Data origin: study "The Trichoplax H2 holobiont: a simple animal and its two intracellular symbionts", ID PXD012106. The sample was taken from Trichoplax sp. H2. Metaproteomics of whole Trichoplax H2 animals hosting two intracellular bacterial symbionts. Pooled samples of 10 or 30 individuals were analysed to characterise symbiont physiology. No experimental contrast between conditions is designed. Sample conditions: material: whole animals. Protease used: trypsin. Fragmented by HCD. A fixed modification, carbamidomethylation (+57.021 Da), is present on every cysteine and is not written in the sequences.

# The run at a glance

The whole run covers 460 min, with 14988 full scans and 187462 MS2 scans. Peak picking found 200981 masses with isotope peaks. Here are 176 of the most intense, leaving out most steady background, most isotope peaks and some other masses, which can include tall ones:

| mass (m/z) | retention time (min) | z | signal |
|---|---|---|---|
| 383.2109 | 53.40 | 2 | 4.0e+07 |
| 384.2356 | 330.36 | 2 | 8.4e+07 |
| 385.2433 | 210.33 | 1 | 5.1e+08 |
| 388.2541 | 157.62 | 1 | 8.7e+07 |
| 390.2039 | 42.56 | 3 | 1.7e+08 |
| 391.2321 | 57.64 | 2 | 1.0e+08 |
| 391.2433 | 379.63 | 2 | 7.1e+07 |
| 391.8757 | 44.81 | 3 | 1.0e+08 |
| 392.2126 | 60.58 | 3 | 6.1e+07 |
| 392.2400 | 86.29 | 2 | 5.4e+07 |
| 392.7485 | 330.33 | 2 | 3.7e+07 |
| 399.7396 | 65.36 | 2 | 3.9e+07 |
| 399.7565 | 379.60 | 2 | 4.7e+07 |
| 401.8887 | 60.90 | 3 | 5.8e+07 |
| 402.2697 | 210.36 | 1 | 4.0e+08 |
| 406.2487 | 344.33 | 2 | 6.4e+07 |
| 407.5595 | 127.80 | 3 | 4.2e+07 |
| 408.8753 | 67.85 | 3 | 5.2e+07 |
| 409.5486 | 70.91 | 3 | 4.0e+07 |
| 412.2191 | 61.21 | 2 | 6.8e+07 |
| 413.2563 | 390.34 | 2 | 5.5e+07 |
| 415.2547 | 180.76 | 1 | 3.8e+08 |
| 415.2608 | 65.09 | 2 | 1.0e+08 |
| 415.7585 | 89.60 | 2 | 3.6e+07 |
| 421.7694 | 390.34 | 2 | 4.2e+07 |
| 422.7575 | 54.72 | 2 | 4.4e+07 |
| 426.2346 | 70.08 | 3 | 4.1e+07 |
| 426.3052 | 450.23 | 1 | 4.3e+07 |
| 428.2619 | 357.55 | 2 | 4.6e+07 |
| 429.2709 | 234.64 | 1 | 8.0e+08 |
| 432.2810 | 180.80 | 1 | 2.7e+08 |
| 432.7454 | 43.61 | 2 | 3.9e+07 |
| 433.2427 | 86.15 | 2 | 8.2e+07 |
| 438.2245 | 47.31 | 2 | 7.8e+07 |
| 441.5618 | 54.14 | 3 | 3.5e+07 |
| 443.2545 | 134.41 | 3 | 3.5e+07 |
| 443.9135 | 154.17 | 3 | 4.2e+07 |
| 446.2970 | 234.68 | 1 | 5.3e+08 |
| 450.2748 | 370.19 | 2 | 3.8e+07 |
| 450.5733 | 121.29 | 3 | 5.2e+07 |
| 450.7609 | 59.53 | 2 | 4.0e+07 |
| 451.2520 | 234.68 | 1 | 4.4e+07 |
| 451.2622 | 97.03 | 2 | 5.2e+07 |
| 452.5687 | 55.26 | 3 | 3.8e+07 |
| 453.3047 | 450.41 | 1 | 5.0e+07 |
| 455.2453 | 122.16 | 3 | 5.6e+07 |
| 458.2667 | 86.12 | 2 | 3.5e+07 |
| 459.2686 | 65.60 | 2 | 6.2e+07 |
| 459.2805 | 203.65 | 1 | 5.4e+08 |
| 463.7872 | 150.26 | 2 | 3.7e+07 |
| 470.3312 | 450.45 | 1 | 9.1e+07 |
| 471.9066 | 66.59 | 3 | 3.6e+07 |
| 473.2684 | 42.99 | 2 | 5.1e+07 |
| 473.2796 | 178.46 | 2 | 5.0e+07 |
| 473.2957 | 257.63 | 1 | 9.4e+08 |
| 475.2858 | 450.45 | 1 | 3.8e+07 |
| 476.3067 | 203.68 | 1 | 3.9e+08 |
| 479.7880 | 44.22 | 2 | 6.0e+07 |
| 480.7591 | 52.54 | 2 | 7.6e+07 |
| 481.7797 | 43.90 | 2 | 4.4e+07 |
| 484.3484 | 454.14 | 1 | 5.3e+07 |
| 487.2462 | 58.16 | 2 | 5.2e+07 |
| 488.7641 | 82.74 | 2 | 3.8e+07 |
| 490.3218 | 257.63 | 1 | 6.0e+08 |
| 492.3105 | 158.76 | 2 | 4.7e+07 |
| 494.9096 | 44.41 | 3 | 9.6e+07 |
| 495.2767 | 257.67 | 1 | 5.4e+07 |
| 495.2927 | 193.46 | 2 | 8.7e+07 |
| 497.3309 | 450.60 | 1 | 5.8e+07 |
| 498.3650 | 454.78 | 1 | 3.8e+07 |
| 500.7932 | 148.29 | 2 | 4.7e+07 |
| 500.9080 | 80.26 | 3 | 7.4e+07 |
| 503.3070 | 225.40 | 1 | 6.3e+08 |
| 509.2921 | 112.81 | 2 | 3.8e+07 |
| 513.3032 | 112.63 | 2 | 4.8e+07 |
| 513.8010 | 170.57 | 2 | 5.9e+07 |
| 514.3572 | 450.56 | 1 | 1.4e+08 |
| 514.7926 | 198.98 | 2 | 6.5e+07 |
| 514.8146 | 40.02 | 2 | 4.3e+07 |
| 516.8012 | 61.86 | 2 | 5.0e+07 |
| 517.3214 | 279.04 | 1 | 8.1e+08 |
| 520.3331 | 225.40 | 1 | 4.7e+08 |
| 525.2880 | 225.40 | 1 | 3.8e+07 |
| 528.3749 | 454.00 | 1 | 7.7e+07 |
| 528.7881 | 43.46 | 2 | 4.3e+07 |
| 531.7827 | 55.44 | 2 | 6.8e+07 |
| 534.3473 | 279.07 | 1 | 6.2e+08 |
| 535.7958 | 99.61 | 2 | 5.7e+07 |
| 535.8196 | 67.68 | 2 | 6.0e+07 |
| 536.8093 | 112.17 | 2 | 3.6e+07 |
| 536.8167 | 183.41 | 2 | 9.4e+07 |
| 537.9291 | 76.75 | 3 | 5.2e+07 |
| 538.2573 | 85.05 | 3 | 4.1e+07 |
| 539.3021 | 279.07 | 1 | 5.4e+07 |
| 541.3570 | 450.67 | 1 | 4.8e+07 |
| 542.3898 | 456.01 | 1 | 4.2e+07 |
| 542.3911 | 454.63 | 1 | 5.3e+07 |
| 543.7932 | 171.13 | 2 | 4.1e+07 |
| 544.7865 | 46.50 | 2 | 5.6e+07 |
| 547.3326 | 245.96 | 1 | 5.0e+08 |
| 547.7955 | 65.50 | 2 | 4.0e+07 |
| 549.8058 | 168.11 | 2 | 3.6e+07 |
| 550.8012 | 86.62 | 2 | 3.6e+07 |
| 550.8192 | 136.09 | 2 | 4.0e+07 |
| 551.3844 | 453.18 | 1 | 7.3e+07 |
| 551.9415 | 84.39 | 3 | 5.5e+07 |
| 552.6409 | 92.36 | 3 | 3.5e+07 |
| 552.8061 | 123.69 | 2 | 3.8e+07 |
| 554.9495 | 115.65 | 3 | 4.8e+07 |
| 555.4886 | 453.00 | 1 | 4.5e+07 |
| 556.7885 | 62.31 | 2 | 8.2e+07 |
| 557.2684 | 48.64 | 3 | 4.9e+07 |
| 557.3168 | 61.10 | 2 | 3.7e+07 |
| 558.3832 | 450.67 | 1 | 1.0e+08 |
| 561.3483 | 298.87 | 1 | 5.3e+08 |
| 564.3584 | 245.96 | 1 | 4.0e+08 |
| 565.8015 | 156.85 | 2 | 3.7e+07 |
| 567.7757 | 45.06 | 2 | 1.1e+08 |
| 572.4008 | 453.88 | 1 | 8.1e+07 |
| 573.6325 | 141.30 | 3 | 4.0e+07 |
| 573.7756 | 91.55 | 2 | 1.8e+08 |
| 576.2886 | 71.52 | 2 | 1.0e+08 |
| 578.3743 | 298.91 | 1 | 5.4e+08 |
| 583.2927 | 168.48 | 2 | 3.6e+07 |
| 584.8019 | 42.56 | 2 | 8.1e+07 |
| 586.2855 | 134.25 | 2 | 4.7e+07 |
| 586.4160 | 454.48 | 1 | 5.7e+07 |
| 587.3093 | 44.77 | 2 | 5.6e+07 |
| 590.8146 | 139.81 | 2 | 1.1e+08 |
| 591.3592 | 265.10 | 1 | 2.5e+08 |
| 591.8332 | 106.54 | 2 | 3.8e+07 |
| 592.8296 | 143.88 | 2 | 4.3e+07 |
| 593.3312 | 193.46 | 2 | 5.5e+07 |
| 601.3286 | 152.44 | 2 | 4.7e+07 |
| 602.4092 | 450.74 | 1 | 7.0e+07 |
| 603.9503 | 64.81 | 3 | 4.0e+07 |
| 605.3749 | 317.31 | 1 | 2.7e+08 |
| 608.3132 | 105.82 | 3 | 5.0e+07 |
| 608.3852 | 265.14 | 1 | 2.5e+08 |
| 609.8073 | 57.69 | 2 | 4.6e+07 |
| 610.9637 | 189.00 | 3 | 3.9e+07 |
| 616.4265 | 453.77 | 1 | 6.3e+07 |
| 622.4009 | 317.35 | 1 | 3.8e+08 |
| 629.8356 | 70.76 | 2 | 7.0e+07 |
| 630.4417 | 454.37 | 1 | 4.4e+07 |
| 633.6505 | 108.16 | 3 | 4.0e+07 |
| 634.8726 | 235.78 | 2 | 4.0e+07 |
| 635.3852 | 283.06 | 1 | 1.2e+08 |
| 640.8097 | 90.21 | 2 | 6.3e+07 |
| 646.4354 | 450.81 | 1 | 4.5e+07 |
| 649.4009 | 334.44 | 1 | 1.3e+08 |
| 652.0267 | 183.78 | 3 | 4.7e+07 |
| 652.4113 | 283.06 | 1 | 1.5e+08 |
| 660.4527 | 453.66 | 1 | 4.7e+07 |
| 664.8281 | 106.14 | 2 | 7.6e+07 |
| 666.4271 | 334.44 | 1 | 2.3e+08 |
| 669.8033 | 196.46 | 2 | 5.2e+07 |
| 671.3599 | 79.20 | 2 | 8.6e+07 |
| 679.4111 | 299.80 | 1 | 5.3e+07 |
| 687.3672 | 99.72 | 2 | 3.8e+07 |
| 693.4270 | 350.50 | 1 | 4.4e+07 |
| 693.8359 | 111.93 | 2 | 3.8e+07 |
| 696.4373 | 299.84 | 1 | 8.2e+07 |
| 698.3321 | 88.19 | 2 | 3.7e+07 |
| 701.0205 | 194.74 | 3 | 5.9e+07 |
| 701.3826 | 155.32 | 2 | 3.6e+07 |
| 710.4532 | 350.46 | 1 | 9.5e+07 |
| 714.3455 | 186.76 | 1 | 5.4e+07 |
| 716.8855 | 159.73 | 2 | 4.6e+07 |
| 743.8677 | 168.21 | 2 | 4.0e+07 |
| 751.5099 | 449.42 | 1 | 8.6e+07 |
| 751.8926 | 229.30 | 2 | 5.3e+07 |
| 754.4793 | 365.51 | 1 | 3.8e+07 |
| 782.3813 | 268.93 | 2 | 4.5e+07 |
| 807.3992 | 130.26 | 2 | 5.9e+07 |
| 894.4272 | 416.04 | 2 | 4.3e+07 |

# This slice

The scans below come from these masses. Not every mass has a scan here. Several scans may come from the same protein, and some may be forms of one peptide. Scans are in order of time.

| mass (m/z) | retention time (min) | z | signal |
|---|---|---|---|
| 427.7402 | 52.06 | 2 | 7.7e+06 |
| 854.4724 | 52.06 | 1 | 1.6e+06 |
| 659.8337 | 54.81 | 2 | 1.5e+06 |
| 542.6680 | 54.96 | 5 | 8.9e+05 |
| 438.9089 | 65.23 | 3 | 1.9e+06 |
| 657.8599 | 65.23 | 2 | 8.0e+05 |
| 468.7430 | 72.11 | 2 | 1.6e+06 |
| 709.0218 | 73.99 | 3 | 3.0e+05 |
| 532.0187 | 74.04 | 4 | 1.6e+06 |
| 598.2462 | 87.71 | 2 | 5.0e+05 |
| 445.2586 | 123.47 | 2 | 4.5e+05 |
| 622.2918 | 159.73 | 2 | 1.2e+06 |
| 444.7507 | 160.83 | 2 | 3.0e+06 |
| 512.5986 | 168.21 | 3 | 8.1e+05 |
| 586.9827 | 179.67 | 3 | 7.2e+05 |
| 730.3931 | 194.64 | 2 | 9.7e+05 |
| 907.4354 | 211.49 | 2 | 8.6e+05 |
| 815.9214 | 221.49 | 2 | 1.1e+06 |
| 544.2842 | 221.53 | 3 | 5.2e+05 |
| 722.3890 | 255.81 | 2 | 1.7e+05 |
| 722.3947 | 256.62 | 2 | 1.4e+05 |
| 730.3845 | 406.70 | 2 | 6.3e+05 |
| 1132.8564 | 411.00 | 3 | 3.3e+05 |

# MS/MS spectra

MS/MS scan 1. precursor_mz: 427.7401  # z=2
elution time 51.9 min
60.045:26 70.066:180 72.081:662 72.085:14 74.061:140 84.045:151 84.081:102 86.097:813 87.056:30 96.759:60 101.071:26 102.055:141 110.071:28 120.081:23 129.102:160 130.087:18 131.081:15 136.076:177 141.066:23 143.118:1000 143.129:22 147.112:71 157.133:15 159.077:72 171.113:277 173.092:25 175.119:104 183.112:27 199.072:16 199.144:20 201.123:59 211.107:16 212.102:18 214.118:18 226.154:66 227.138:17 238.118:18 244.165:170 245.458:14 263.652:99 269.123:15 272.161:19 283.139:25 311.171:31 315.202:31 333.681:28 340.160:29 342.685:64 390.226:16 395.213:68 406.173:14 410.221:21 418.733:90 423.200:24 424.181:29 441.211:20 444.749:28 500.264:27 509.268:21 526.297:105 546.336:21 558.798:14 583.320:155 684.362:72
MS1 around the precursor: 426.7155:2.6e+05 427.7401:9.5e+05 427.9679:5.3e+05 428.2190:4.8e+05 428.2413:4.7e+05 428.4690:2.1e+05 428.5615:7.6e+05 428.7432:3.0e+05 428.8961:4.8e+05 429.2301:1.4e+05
Likeliest peptide: GLTGPNAPK 99%
Peak assignments:
mz,ion
70.066,imm. P
74.061,imm. T
84.081,imm. K-17
86.097,imm. L/I
87.056,imm. N
129.102,y1-18
130.087,y1-17
131.081,int TG-28
141.066,int TG-18
143.118,a2
147.112,y1
159.077,int TG
171.113,b2
212.102,int PN
226.154,y2-18
227.138,y2-17
244.165,y2
263.652,y5^2
269.123,int GPN
272.161,b3
283.139,int PNA
311.171,b4-18
315.202,y3
333.681,y7-18^2
340.160,int GPNA
342.685,y7^2
390.226,y8-18^2
418.733,prec-18^2
509.268,y5-17
526.297,y5
583.320,y6
684.362,y7

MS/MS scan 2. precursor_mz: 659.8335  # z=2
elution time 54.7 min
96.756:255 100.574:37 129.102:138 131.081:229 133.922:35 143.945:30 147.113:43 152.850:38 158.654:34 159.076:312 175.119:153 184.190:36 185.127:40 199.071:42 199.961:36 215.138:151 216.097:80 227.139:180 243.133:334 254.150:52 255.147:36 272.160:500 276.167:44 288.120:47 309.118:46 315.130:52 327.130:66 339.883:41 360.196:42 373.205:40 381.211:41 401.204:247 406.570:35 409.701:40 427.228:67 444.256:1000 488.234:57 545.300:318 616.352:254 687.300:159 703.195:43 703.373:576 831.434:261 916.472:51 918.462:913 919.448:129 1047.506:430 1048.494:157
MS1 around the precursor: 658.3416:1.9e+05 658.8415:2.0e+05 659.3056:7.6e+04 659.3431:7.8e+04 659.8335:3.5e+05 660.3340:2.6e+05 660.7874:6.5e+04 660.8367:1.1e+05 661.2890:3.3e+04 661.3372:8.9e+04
Likeliest peptide: SAIESQSATPATR 99%
Peak assignments:
mz,ion
131.081,a2
159.076,b2
175.119,y1
185.127,int AI
215.138,int IE-28
216.097,int SQ
243.133,int IE
254.150,b3-18
272.160,b3
276.167,y2
373.205,a4
401.204,b4
427.228,y4-17
444.256,y4
488.234,b5
545.300,y5
703.373,y7
831.434,y8
918.462,y9
1047.506,y10

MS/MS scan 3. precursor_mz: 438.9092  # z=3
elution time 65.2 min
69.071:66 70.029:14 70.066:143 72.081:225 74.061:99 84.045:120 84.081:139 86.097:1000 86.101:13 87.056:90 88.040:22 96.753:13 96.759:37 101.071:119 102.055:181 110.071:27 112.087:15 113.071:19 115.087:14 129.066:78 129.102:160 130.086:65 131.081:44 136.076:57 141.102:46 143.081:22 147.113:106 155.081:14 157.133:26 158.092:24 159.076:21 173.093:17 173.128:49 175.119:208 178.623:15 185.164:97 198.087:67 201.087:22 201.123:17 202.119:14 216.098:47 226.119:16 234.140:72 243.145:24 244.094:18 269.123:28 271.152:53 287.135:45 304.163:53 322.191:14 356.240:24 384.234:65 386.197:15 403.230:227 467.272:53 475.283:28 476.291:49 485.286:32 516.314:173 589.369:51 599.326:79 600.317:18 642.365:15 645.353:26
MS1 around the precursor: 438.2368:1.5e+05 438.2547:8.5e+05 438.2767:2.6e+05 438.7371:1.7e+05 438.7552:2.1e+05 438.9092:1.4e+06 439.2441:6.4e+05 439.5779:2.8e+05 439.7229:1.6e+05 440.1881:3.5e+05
Likeliest peptide: RNITNAEIVER 99%
Peak assignments:
mz,ion
72.081,imm. V
74.061,imm. T
84.045,imm. E-18
86.097,imm. L/I
87.056,imm. N
102.055,imm. E
112.087,imm. R-17
158.092,y1-17
173.093,int AE-28
175.119,y1
198.087,int TN-18
201.087,int AE
202.119,y3^2
216.098,int TN
234.140,b4-18^2
243.145,b4^2
271.152,b2
287.135,y2-17
304.163,y2
356.240,a3
384.234,b3
403.230,y3
467.272,b4-18
485.286,b4
516.314,y4
599.326,b5
645.353,y5

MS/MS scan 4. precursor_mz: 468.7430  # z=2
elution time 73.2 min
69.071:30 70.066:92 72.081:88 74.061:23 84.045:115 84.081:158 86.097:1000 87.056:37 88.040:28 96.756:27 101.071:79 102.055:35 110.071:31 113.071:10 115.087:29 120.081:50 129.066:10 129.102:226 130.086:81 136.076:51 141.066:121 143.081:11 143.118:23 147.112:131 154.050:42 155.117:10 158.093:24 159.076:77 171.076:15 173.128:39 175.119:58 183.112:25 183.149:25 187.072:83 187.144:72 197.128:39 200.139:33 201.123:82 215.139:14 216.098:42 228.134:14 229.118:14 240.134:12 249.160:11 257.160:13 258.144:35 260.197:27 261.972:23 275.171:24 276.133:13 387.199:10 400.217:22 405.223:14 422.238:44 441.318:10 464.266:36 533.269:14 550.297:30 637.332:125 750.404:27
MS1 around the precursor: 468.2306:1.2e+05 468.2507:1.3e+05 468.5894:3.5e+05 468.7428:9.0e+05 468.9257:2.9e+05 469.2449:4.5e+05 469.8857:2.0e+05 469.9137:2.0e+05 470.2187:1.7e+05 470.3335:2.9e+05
Likeliest peptide: ADISQFQK 99%
Peak assignments:
mz,ion
84.045,imm. Q-17
84.081,imm. K-17
86.097,imm. L/I
88.040,imm. D
101.071,imm. Q
120.081,imm. F
129.102,y1-18
130.086,y1-17
147.112,y1
159.076,a2
173.128,int IS-28
183.112,int IS-18
187.072,b2
201.123,int IS
216.098,int SQ
229.118,int DI
257.160,y2-18
258.144,y2-17
275.171,y2
276.133,int QF
422.238,y3
533.269,y4-17
550.297,y4
637.332,y5

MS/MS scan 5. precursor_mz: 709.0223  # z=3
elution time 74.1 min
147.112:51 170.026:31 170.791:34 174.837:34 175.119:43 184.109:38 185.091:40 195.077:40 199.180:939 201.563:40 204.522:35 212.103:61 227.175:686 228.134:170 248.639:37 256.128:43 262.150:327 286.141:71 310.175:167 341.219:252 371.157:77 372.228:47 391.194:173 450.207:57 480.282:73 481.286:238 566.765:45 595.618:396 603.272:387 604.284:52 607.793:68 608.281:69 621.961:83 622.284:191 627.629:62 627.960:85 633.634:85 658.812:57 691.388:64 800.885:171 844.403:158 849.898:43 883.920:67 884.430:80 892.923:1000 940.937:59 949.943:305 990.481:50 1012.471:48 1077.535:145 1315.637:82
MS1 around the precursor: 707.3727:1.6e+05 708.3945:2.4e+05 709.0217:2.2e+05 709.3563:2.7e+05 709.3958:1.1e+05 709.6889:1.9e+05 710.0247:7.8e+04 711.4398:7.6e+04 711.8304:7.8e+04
Likeliest peptide: LLNPSGEVTHSTSAKPDESR 99%
Peak assignments:
mz,ion
175.119,y1
184.109,int NP-28
185.091,int PS
199.180,a2
212.103,int NP
227.175,b2
228.134,int LN
262.150,y2
286.141,int GEV
341.219,b3
371.157,int PSGE
391.194,y3
595.618,y17^3
603.272,y5
607.793,y11^2
633.634,y18^3
800.885,y15^2
844.403,y16^2
883.920,y17-18^2
884.430,y17-18^2+i
892.923,y17^2
940.937,y18-18^2
949.943,y18^2
990.481,y9
1077.535,y10
1315.637,y12

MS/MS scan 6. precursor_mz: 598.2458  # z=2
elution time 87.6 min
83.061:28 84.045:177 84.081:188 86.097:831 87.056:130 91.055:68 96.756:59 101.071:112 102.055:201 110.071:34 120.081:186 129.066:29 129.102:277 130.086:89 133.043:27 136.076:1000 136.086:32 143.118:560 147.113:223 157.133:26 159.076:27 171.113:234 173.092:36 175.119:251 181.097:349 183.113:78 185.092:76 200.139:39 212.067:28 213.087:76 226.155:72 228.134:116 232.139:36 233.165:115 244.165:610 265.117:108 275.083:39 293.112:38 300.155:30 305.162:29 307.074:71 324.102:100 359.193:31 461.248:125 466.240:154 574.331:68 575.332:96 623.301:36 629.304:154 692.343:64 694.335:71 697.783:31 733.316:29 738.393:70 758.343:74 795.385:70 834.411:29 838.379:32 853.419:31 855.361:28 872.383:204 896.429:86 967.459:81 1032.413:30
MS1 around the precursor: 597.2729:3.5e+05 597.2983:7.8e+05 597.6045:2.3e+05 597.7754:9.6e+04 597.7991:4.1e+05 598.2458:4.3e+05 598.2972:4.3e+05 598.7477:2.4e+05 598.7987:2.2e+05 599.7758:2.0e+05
Likeliest peptide: YCNEYGFSR 99%
Peak assignments:
mz,ion
84.045,imm. E-18
87.056,imm. N
102.055,imm. E
120.081,imm. F
133.043,imm. C(cam)
136.076,imm. Y
175.119,y1
324.102,b2
466.240,y4
629.304,y5
758.343,y6
855.361,y7-17
872.383,y7
1032.413,y8
Probably mixed in: GLETTATYDPK/2 at m/z 598.30, with y1 147.113, b2 171.113, y2 244.165, b3 300.155, y3 359.193, y5 623.301, y6 694.335, y7 795.385, y8 896.429

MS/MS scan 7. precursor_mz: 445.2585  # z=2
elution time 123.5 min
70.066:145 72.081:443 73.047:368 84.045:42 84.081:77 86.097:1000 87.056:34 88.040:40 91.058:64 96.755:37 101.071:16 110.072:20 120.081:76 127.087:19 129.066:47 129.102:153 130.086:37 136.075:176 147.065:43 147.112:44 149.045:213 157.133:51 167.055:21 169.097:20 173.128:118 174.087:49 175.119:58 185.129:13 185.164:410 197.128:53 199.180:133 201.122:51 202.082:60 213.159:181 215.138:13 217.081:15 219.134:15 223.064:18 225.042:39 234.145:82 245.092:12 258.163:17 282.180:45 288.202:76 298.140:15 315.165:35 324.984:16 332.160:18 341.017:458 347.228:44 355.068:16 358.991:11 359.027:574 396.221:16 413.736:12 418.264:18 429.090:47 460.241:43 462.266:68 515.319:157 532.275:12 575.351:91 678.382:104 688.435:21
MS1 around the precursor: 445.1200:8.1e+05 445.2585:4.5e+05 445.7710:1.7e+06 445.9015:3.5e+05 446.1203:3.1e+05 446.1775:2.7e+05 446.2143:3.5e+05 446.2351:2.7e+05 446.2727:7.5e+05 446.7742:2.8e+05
Likeliest peptide: NSLLSSIR 95%
Peak assignments:
mz,ion
86.097,imm. L/I
87.056,a1
174.087,a2
175.119,y1
202.082,b2
288.202,y2
298.140,b3-17
315.165,b3
462.266,y4
575.351,y5
688.435,y6
Probably mixed in: VLYPALSK/2 at m/z 445.77, with y1 147.112, b2 213.159, y2 234.145, y3 347.228, y4 418.264, y5 515.319, y6 678.382

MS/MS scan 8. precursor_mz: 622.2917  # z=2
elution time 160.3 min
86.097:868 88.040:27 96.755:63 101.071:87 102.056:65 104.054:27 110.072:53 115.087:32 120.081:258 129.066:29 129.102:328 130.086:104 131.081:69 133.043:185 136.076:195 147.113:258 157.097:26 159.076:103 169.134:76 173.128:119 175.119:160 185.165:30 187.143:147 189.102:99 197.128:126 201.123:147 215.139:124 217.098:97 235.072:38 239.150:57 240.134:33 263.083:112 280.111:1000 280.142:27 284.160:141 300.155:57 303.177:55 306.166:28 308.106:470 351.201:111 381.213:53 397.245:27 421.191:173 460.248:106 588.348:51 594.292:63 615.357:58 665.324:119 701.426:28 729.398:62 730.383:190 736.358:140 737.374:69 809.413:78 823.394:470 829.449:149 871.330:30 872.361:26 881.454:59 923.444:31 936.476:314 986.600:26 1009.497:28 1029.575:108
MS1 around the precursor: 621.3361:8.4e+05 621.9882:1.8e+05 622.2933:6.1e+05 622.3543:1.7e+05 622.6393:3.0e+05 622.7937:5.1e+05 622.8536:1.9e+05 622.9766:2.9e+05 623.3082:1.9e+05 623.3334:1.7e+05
Likeliest peptide: CFLSAANEGFK 99%
Peak assignments:
mz,ion
86.097,imm. L/I
102.056,imm. E
120.081,imm. F
129.102,y1-18
130.086,y1-17
131.081,int SA-28
133.043,a1
147.113,y1
159.076,int SA
173.128,int LS-28
201.123,int LS
280.111,a2
308.106,b2
351.201,y3
421.191,b3
594.292,y5
665.324,y6
736.358,y7
823.394,y8
936.476,y9

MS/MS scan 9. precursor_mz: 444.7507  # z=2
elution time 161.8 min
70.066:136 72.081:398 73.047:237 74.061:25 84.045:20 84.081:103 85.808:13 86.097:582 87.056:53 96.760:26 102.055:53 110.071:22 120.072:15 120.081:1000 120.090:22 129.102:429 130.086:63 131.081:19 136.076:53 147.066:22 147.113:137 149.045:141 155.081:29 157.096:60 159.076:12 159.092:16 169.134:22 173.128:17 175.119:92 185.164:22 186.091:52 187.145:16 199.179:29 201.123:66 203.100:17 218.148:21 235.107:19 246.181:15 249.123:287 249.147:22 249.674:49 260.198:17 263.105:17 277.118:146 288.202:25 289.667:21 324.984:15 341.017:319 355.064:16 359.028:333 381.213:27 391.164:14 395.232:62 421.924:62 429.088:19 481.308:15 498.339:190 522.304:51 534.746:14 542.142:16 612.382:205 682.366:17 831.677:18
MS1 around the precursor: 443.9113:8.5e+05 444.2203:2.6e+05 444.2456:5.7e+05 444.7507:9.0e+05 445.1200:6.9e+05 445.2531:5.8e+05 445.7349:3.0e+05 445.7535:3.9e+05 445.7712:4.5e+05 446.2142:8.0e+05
Likeliest peptide: FENPLLR 70%
Peak assignments:
mz,ion
70.066,imm. P
84.045,imm. E-18
86.097,imm. L/I
87.056,imm. N
102.055,imm. E
120.081,imm. F
175.119,y1
249.123,a2
249.674,y4^2
277.118,b2
288.202,y2
391.164,b3
481.308,y4-17
498.339,y4
612.382,y5

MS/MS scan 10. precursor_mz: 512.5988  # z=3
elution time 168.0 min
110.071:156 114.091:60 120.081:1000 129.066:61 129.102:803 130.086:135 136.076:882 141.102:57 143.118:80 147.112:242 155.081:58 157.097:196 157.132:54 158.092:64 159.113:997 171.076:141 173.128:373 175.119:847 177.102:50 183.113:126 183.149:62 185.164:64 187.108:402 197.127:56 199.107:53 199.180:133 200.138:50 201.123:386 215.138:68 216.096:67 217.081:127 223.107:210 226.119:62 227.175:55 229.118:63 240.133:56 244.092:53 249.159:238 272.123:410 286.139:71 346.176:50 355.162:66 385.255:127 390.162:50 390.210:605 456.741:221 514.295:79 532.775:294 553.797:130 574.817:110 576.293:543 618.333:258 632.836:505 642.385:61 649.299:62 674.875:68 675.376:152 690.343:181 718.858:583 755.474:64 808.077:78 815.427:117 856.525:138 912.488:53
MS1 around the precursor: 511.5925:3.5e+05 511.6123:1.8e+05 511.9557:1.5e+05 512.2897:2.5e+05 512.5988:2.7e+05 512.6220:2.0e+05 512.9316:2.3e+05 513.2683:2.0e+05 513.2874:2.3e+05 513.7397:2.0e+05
Likeliest peptide: VGDLSGLDIGYRDR 99%
Peak assignments:
mz,ion
129.102,a2
136.076,imm. Y
157.097,b2
158.092,y1-17
173.128,int LS-28
175.119,y1
183.113,int LS-18
201.123,int LS
229.118,int DL
272.123,b3
286.139,int GDL
390.210,y6^2
532.775,y9^2
576.293,y10^2
632.836,y11^2
649.299,y5-17
690.343,y12^2
718.858,y13^2

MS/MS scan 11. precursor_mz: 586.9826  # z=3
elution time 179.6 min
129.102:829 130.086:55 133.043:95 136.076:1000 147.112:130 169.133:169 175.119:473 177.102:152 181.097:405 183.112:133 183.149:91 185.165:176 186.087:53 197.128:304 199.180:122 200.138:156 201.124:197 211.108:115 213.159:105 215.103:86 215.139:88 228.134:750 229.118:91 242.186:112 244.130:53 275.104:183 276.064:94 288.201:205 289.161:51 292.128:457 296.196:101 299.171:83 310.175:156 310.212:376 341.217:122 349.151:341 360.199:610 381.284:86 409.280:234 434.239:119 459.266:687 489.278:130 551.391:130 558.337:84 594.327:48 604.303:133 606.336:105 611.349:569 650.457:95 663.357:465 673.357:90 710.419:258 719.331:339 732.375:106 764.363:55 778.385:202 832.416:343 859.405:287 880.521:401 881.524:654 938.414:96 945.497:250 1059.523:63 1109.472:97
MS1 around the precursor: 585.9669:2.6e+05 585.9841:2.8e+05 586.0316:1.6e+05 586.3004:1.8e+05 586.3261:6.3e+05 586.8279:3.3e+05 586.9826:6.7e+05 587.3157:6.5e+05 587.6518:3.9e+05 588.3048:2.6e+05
Likeliest peptide: KIPVLVGNCDGFVANR 99%
Peak assignments:
mz,ion
133.043,imm. C(cam)
175.119,y1
242.186,b2
289.161,y2
310.212,int IPV
360.199,y3
409.280,int PVLV
459.266,y4
551.391,b5
606.336,y5
650.457,b6
663.357,y6
778.385,y7
938.414,y8
1109.472,y10
Probably mixed in: YQGIVPPELR/2 at m/z 586.33, with y2 288.201, b2 292.128, b3 349.151, y5 611.349, y6 710.419, y8 880.521

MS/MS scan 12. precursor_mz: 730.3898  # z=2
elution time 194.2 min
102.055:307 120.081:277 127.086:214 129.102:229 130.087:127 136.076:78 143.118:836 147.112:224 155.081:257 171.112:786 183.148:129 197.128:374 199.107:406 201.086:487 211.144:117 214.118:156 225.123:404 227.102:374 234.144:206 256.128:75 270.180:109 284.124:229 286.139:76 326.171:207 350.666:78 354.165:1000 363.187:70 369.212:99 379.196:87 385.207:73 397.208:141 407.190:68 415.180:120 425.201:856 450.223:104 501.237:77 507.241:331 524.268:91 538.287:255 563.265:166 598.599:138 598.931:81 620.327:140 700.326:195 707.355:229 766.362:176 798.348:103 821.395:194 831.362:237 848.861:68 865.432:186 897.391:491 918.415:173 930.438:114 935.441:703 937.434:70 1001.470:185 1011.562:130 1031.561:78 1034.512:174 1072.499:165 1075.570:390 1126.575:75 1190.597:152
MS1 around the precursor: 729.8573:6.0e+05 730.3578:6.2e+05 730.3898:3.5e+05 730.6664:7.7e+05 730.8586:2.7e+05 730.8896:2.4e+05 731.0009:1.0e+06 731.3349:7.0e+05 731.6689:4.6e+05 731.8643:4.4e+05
Likeliest peptide: AVVDPLVTEM(ox)IEK 99%
Peak assignments:
mz,ion
102.055,imm. E
129.102,y1-18
130.087,y1-17
143.118,a2
147.112,y1
171.112,b2
270.180,b3
326.171,int DPL
385.207,b4
538.287,y9^2
766.362,y6
865.432,y7
1075.570,y9
1190.597,y10

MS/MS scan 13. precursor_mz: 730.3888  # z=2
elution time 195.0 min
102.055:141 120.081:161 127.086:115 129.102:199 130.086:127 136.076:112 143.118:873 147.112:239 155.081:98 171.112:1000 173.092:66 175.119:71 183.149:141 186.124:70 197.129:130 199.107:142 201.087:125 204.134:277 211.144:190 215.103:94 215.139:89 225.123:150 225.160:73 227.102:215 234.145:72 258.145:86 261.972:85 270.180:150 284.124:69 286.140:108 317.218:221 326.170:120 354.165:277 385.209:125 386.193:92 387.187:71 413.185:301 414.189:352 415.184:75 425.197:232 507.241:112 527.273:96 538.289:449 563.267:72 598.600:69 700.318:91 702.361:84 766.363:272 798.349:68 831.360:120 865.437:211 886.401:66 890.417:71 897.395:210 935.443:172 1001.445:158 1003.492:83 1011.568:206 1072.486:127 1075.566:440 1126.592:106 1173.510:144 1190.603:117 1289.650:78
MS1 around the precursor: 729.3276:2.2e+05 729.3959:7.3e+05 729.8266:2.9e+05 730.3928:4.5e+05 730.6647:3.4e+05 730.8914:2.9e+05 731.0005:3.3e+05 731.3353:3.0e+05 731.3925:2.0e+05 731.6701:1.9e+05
The same precursor as scan 12. Recurring here: scan 12's b3, b4, y1, y6, y7, y9, y9^2 and y10.
Likeliest peptide: AVVDPLVTEM(ox)IEK 99%
Peak assignments:
mz,ion
102.055,imm. E
129.102,y1-18
130.086,y1-17
143.118,a2
147.112,y1
171.112,b2
258.145,y2-18
270.180,b3
326.170,int DPL
385.209,b4
538.289,y9^2
702.361,y6-64
766.363,y6
865.437,y7
1011.568,y9-64
1075.566,y9
1126.592,y10-64
1190.603,y10
1289.650,y11

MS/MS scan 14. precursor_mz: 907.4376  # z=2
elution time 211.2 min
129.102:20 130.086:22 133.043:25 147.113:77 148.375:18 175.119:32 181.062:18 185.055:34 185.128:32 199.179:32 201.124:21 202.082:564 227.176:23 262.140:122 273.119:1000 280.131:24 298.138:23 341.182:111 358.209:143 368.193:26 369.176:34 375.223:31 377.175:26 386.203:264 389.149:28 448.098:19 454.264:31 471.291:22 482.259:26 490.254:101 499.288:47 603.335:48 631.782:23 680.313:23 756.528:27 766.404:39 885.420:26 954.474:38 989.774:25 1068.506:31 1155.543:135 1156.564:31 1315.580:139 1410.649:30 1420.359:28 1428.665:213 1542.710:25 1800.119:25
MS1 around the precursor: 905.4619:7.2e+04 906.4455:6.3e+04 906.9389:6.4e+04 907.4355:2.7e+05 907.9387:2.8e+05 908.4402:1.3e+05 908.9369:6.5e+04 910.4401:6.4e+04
Likeliest peptide: SNAILCSNTSYLDIDK 99%
Peak assignments:
mz,ion
129.102,y1-18
130.086,y1-17
133.043,imm. C(cam)
147.113,y1
185.055,b2-17
185.128,int AI
199.179,int IL-28
202.082,b2
227.176,int IL
262.140,y2
273.119,b3
358.209,a4
368.193,b4-18
369.176,b4-17
375.223,y3
386.203,b4
471.291,a5
482.259,b5-17
490.254,y4
499.288,b5
603.335,y5
766.404,y6
954.474,y8
1155.543,y10
1315.580,y11
1410.649,y12-18
1428.665,y12

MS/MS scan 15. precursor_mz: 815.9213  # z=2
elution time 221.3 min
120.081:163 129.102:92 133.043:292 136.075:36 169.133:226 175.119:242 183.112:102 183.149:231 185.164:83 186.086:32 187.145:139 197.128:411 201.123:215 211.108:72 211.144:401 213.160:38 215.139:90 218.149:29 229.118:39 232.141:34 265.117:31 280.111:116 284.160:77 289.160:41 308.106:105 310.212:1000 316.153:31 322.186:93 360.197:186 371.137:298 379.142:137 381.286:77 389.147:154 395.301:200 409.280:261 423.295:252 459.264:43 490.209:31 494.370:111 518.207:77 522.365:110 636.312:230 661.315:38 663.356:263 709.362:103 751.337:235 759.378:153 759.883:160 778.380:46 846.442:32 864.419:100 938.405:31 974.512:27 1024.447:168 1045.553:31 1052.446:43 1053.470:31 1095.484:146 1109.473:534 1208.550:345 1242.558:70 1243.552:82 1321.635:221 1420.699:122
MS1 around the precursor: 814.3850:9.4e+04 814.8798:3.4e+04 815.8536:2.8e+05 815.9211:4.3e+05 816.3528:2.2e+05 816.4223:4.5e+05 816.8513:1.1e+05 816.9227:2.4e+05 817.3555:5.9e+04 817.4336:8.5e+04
Against scan 11, the neutral mass is about 128.10 Da lighter. Recurring here: scan 11's y1, y2, y3, y4, y6, y7, y8 and y10. Shifted by that mass: that scan's b5 to 423.295 (b4 here), b6 to 522.365 (b5 here).
Likeliest peptide: IPVLVGNCDGFVANR 99%
Peak assignments:
mz,ion
120.081,imm. F
133.043,imm. C(cam)
169.133,int PV-28
175.119,y1
183.149,a2
185.164,int VL-28
186.086,int AN
197.128,int PV
211.144,b2
213.160,int VL
289.160,y2
310.212,b3
360.197,y3
395.301,a4
409.280,int PVLV
423.295,b4
459.264,y4
494.370,a5
522.365,b5
661.315,y12^2
663.356,y6
759.378,y14^2
759.883,y14^2+i
778.380,y7
938.405,y8
1052.446,y9
1109.473,y10
1208.550,y11
1321.635,y12
1420.699,y13
Probably mixed in: EVCFACIDGQEFR/2 at m/z 815.85, with b2 229.118, y2 322.186, b3 389.147, y5 636.312, y6 751.337, y7 864.419, y8 1024.447, y9 1095.484, y10 1242.558

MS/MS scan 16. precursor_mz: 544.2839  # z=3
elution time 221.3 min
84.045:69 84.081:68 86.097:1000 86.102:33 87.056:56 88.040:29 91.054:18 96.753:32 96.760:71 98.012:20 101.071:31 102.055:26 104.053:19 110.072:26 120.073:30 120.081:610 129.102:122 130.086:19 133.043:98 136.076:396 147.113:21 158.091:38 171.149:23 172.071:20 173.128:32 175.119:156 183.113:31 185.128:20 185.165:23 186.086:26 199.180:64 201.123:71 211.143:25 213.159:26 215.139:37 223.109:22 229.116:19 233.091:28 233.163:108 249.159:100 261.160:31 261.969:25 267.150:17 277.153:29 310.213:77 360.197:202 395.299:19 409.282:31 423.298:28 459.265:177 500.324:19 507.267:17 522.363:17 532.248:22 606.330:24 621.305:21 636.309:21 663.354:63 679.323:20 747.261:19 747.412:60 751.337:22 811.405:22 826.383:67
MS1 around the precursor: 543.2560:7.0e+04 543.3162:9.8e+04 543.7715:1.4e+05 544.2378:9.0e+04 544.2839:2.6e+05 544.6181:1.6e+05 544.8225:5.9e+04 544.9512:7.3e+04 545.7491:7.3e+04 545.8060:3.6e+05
Same neutral mass as scan 15, in a different charge state and at about the same time. Shared peaks include scan 15's b2, b3, b4, b5, y1, y3, y4 and y6.
Likeliest peptide: IPVLVGNCDGFVANR 99%
Peak assignments:
mz,ion
86.097,imm. L/I
87.056,imm. N
88.040,imm. D
120.081,imm. F
133.043,imm. C(cam)
158.091,y1-17
172.071,int GN
175.119,y1
185.165,int VL-28
186.086,int AN
211.143,b2
213.159,int VL
310.213,b3
360.197,y3
395.299,a4
409.282,int PVLV
423.298,b4
459.265,y4
522.363,b5
606.330,y5
663.354,y6

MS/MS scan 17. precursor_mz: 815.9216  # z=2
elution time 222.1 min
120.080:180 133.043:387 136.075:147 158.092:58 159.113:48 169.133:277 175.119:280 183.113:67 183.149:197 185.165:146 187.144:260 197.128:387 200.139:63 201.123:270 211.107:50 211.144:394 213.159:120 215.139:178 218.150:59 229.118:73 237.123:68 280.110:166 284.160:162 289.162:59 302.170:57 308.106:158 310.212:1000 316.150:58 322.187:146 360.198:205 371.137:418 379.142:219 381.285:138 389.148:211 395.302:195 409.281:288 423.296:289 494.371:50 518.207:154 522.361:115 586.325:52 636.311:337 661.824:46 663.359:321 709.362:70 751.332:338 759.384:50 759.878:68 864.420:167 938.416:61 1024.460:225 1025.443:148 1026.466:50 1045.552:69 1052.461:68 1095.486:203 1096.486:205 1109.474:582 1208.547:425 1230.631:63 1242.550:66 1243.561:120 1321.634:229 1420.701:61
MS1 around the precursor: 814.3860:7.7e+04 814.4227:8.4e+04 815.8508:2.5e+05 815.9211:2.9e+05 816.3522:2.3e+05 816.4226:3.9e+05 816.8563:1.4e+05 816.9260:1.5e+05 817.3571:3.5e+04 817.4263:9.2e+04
Same precursor as scan 15. The peaks in common include scan 15's y6, y8, y9, y10, y11, y12, y13 and y14^2.
Likeliest peptide: IPVLVGNCDGFVANR 99%
Peak assignments:
mz,ion
120.080,imm. F
133.043,imm. C(cam)
158.092,y1-17
175.119,y1
183.149,a2
211.144,b2
289.162,y2
310.212,b3
360.198,y3
395.302,a4
409.281,int PVLV
423.296,b4
494.371,a5
522.361,b5
663.359,y6
759.384,y14^2
938.416,y8
1052.461,y9
1109.474,y10
1208.547,y11
1321.634,y12
1420.701,y13
Probably mixed in: EVCFACIDGQEFR/2 at m/z 815.85, with b2 229.118, y2 322.187, b3 389.148, y5 636.311, y6 751.332, y7 864.420, y9 1095.486, y10 1242.550

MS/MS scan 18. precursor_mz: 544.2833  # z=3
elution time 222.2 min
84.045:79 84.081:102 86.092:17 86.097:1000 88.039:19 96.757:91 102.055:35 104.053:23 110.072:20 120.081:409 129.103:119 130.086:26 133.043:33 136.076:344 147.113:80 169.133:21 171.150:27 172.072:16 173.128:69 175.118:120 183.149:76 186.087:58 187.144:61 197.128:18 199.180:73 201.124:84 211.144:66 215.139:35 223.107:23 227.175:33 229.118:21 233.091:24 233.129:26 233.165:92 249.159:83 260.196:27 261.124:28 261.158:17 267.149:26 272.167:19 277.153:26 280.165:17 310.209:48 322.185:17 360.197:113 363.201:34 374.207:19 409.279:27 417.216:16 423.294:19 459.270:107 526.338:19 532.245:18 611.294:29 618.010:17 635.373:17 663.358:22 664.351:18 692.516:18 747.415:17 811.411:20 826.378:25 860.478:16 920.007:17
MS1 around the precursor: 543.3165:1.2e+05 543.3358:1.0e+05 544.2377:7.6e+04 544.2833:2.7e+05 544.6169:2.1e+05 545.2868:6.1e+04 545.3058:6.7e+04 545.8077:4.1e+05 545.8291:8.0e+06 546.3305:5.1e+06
Same neutral mass as scan 15, in a different charge state. The peaks in common include scan 15's b2, b3, b4, y1, y3, y4 and y6.
Likeliest peptide: IPVLVGNCDGFVANR 98%
Peak assignments:
mz,ion
86.097,imm. L/I
88.039,imm. D
120.081,imm. F
133.043,imm. C(cam)
169.133,int PV-28
172.072,int GN
175.118,y1
183.149,a2
186.087,int AN
197.128,int PV
211.144,b2
310.209,b3
360.197,y3
409.279,int PVLV
423.294,b4
459.270,y4
663.358,y6

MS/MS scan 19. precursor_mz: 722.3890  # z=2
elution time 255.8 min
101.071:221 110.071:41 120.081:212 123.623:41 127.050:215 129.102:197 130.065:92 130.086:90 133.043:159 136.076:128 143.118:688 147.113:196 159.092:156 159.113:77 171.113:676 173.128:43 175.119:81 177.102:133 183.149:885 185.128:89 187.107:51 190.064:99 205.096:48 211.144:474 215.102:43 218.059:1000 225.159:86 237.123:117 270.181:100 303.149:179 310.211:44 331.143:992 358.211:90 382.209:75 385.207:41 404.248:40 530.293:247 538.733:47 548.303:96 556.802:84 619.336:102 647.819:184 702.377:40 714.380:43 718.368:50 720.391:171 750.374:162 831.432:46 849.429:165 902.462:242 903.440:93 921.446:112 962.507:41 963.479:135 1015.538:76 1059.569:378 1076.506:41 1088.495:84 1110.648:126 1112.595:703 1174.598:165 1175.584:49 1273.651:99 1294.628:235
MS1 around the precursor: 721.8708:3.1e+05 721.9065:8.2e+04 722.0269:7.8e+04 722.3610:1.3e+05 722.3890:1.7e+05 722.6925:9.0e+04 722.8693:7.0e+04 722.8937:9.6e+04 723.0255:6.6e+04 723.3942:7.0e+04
Against scan 13, this peptide measures about 16.00 Da lighter. Recurring here: that scan's b2, b3, b4 and y1. Moved by the same mass, divided by the ion's charge: scan 13's y6 to 750.374, y7 to 849.429, y9 to 1059.569, y9^2 to 530.293, y10 to 1174.598.
Likeliest peptide: AVVDPLVTEMIEK 99%
Peak assignments:
mz,ion
129.102,y1-18
130.086,y1-17
143.118,a2
147.113,y1
171.113,b2
270.181,b3
310.211,int PLV
385.207,b4
530.293,y9^2
750.374,y6
831.432,y7-18
849.429,y7
962.507,y8
1059.569,y9
1174.598,y10
1273.651,y11
Probably mixed in: CGLPISTYFSAVK/2 at m/z 721.87, with b2 218.059, b3 331.143, y4 404.248, y6 714.380, y8 902.462, y9 1015.538, y10 1112.595

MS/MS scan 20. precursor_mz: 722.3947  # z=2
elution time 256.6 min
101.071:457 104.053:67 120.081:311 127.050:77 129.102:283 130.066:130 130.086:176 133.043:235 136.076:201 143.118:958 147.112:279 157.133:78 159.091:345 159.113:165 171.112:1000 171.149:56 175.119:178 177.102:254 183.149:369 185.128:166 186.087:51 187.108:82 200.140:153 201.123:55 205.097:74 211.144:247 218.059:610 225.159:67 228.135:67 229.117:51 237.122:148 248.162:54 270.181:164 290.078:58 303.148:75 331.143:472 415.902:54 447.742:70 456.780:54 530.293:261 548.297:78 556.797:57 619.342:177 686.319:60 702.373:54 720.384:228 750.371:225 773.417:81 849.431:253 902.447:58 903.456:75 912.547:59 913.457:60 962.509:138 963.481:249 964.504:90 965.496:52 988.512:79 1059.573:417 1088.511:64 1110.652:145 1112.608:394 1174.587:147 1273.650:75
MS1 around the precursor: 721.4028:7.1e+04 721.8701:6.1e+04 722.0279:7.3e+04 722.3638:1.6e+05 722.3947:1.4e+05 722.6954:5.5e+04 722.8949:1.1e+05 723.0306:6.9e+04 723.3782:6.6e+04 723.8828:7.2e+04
Same precursor as scan 19. The peaks in common include scan 19's y1, y6, y7, y8, y9, y9^2, y10 and y11.
Likeliest peptide: AVVDPLVTEMIEK 99%
Peak assignments:
mz,ion
104.053,imm. M
129.102,y1-18
130.086,y1-17
143.118,a2
147.112,y1
171.112,b2
270.181,b3
530.293,y9^2
750.371,y6
849.431,y7
962.509,y8
1059.573,y9
1174.587,y10
1273.650,y11

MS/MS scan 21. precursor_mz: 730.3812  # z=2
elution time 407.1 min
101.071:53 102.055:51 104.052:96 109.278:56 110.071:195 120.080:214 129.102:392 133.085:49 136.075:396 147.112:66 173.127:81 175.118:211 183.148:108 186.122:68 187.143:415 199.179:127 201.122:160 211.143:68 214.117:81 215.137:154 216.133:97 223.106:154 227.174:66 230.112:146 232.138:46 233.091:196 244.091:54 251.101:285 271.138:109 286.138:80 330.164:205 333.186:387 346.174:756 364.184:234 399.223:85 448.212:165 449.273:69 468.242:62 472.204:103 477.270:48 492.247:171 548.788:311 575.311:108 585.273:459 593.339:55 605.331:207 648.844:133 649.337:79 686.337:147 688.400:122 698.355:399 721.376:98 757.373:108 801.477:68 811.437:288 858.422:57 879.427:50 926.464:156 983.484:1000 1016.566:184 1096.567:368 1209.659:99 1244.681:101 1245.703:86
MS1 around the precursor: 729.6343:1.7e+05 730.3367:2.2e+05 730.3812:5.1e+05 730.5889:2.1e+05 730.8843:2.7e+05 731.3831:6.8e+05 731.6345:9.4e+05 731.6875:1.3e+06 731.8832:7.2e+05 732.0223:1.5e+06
Likeliest peptide: YSLLGDILHDTGR 99%
Peak assignments:
mz,ion
110.071,imm. H
136.075,imm. Y
173.127,int SL-28
175.118,y1
199.179,int LL-28
201.122,int SL
223.106,a2
227.174,int LL
232.138,y2
233.091,b2-18
251.101,b2
286.138,int LGD
333.186,y3
346.174,b3-18
364.184,b3
399.223,int LLGD
448.212,y4
449.273,a4
477.270,b4
492.247,y9^2
548.788,y10^2
585.273,y5
605.331,y11^2
648.844,y12^2
698.355,y6
721.376,prec-18^2
811.437,y7
926.464,y8
983.484,y9
1096.567,y10
1209.659,y11

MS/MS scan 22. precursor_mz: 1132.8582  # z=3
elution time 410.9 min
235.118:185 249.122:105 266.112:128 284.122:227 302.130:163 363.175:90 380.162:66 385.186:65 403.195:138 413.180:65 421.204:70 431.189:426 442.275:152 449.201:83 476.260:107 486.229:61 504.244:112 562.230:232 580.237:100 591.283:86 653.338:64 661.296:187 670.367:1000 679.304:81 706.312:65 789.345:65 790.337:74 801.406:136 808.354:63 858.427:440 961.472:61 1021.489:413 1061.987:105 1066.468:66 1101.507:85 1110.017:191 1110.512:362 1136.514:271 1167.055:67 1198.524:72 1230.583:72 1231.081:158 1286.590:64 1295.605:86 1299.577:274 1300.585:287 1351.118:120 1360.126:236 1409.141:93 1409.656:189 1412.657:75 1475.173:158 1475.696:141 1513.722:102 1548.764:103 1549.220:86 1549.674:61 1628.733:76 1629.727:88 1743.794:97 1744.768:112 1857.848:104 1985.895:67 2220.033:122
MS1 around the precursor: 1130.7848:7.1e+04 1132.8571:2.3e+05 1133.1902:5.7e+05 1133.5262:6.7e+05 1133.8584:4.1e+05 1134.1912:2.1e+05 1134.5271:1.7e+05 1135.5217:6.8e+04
Likeliest peptide: EATFMVEEGALPHQIDDTLYDYGMPMGPLR 99%
Peak assignments:
mz,ion
235.118,int PH
249.122,int TF
284.122,b3-18
302.130,b3
363.175,int PHQ
380.162,int TFM
421.204,y8-17^2
431.189,b4-18
442.275,y4
449.201,b4
476.260,int LPHQ
562.230,b5-18
580.237,b5
591.283,int PHQID
653.338,y6-17
661.296,b6-18
670.367,y6
679.304,b6
706.312,int PHQIDD
790.337,b7-18
801.406,y7
808.354,b7
858.427,y8
1021.489,y9
1101.507,y19-17^2
1110.017,y19^2
1110.512,y19^2+i
1136.514,y10
1230.583,y22^2
1231.081,y22^2+i
1286.590,y23-17^2
1299.577,y11
1300.585,y11+i
1351.118,y24-17^2
1409.141,y25^2
1412.657,b13
1513.722,y13
1628.733,y14
1629.727,y14+i

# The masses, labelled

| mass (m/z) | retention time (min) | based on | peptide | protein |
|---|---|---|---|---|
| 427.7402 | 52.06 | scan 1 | GLTGPNAPK | Peroxisomal bifunctional enzyme (B3RQJ3) |
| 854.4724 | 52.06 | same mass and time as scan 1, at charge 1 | GLTGPNAPK | Peroxisomal bifunctional enzyme (B3RQJ3) |
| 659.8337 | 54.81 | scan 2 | SAIESQSATPATR | WH2 domain-containing protein (B3SC07) |
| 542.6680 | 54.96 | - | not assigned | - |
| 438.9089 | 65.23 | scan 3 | RNITNAEIVER | Peroxisomal bifunctional enzyme (B3RQJ3) |
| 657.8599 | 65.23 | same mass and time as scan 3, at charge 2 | RNITNAEIVER | Peroxisomal bifunctional enzyme (B3RQJ3) |
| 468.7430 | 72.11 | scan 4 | ADISQFQK | Peroxisomal bifunctional enzyme (B3RQJ3) |
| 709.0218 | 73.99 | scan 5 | LLNPSGEVTHSTSAKPDESR | WH2 domain-containing protein (B3SC07) |
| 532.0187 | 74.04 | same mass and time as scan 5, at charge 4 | LLNPSGEVTHSTSAKPDESR | WH2 domain-containing protein (B3SC07) |
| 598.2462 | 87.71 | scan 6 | YCNEYGFSR | Peroxisomal bifunctional enzyme (B3RQJ3) |
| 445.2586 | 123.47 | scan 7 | NSLLSSIR | WH2 domain-containing protein (B3SC07) |
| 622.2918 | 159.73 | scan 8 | CFLSAANEGFK | Peroxisomal bifunctional enzyme (B3RQJ3) |
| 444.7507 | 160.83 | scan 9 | FENPLLR (uncertain) | Peroxisomal bifunctional enzyme (B3RQJ3), if the peptide is right |
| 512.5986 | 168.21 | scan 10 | VGDLSGLDIGYRDR | Peroxisomal bifunctional enzyme (B3RQJ3) |
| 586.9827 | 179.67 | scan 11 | KIPVLVGNCDGFVANR | Peroxisomal bifunctional enzyme (B3RQJ3) |
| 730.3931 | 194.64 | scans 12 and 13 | AVVDPLVTEM(ox)IEK | Peroxisomal bifunctional enzyme (B3RQJ3) |
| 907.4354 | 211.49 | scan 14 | SNAILCSNTSYLDIDK | Peroxisomal bifunctional enzyme (B3RQJ3) |
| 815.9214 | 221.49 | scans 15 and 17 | IPVLVGNCDGFVANR | Peroxisomal bifunctional enzyme (B3RQJ3) |
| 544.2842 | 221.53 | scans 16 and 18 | IPVLVGNCDGFVANR | Peroxisomal bifunctional enzyme (B3RQJ3) |
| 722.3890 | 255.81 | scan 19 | AVVDPLVTEMIEK | Peroxisomal bifunctional enzyme (B3RQJ3) |
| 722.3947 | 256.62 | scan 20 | AVVDPLVTEMIEK | Peroxisomal bifunctional enzyme (B3RQJ3) |
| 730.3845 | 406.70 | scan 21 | YSLLGDILHDTGR | Peroxisomal bifunctional enzyme (B3RQJ3) |
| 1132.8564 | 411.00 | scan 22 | EATFMVEEGALPHQIDDTLYDYGMPMGPLR | Peroxisomal bifunctional enzyme (B3RQJ3) |

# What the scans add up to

- Scans 1, 3, 4, 6, 8, 10, 11, 12, 13, 14, 15, 16, 17, 18, 19, 20, 21 and 22: 12 peptides of Peroxisomal bifunctional enzyme (TRIADDRAFT_63801, B3RQJ3, Trichoplax adhaerens). These scans cover residues 372-387, 438-453, 461-504, 508-516, 528-540, 557-600 and 674-681 of its 689 residues. Scan 9 may belong here too.
- Scans 2, 5 and 7: 3 peptides of WH2 domain-containing protein (TRIADDRAFT_61805, B3SC07, Trichoplax adhaerens). These scans cover residues 25-52 and 160-172 of its 282 residues.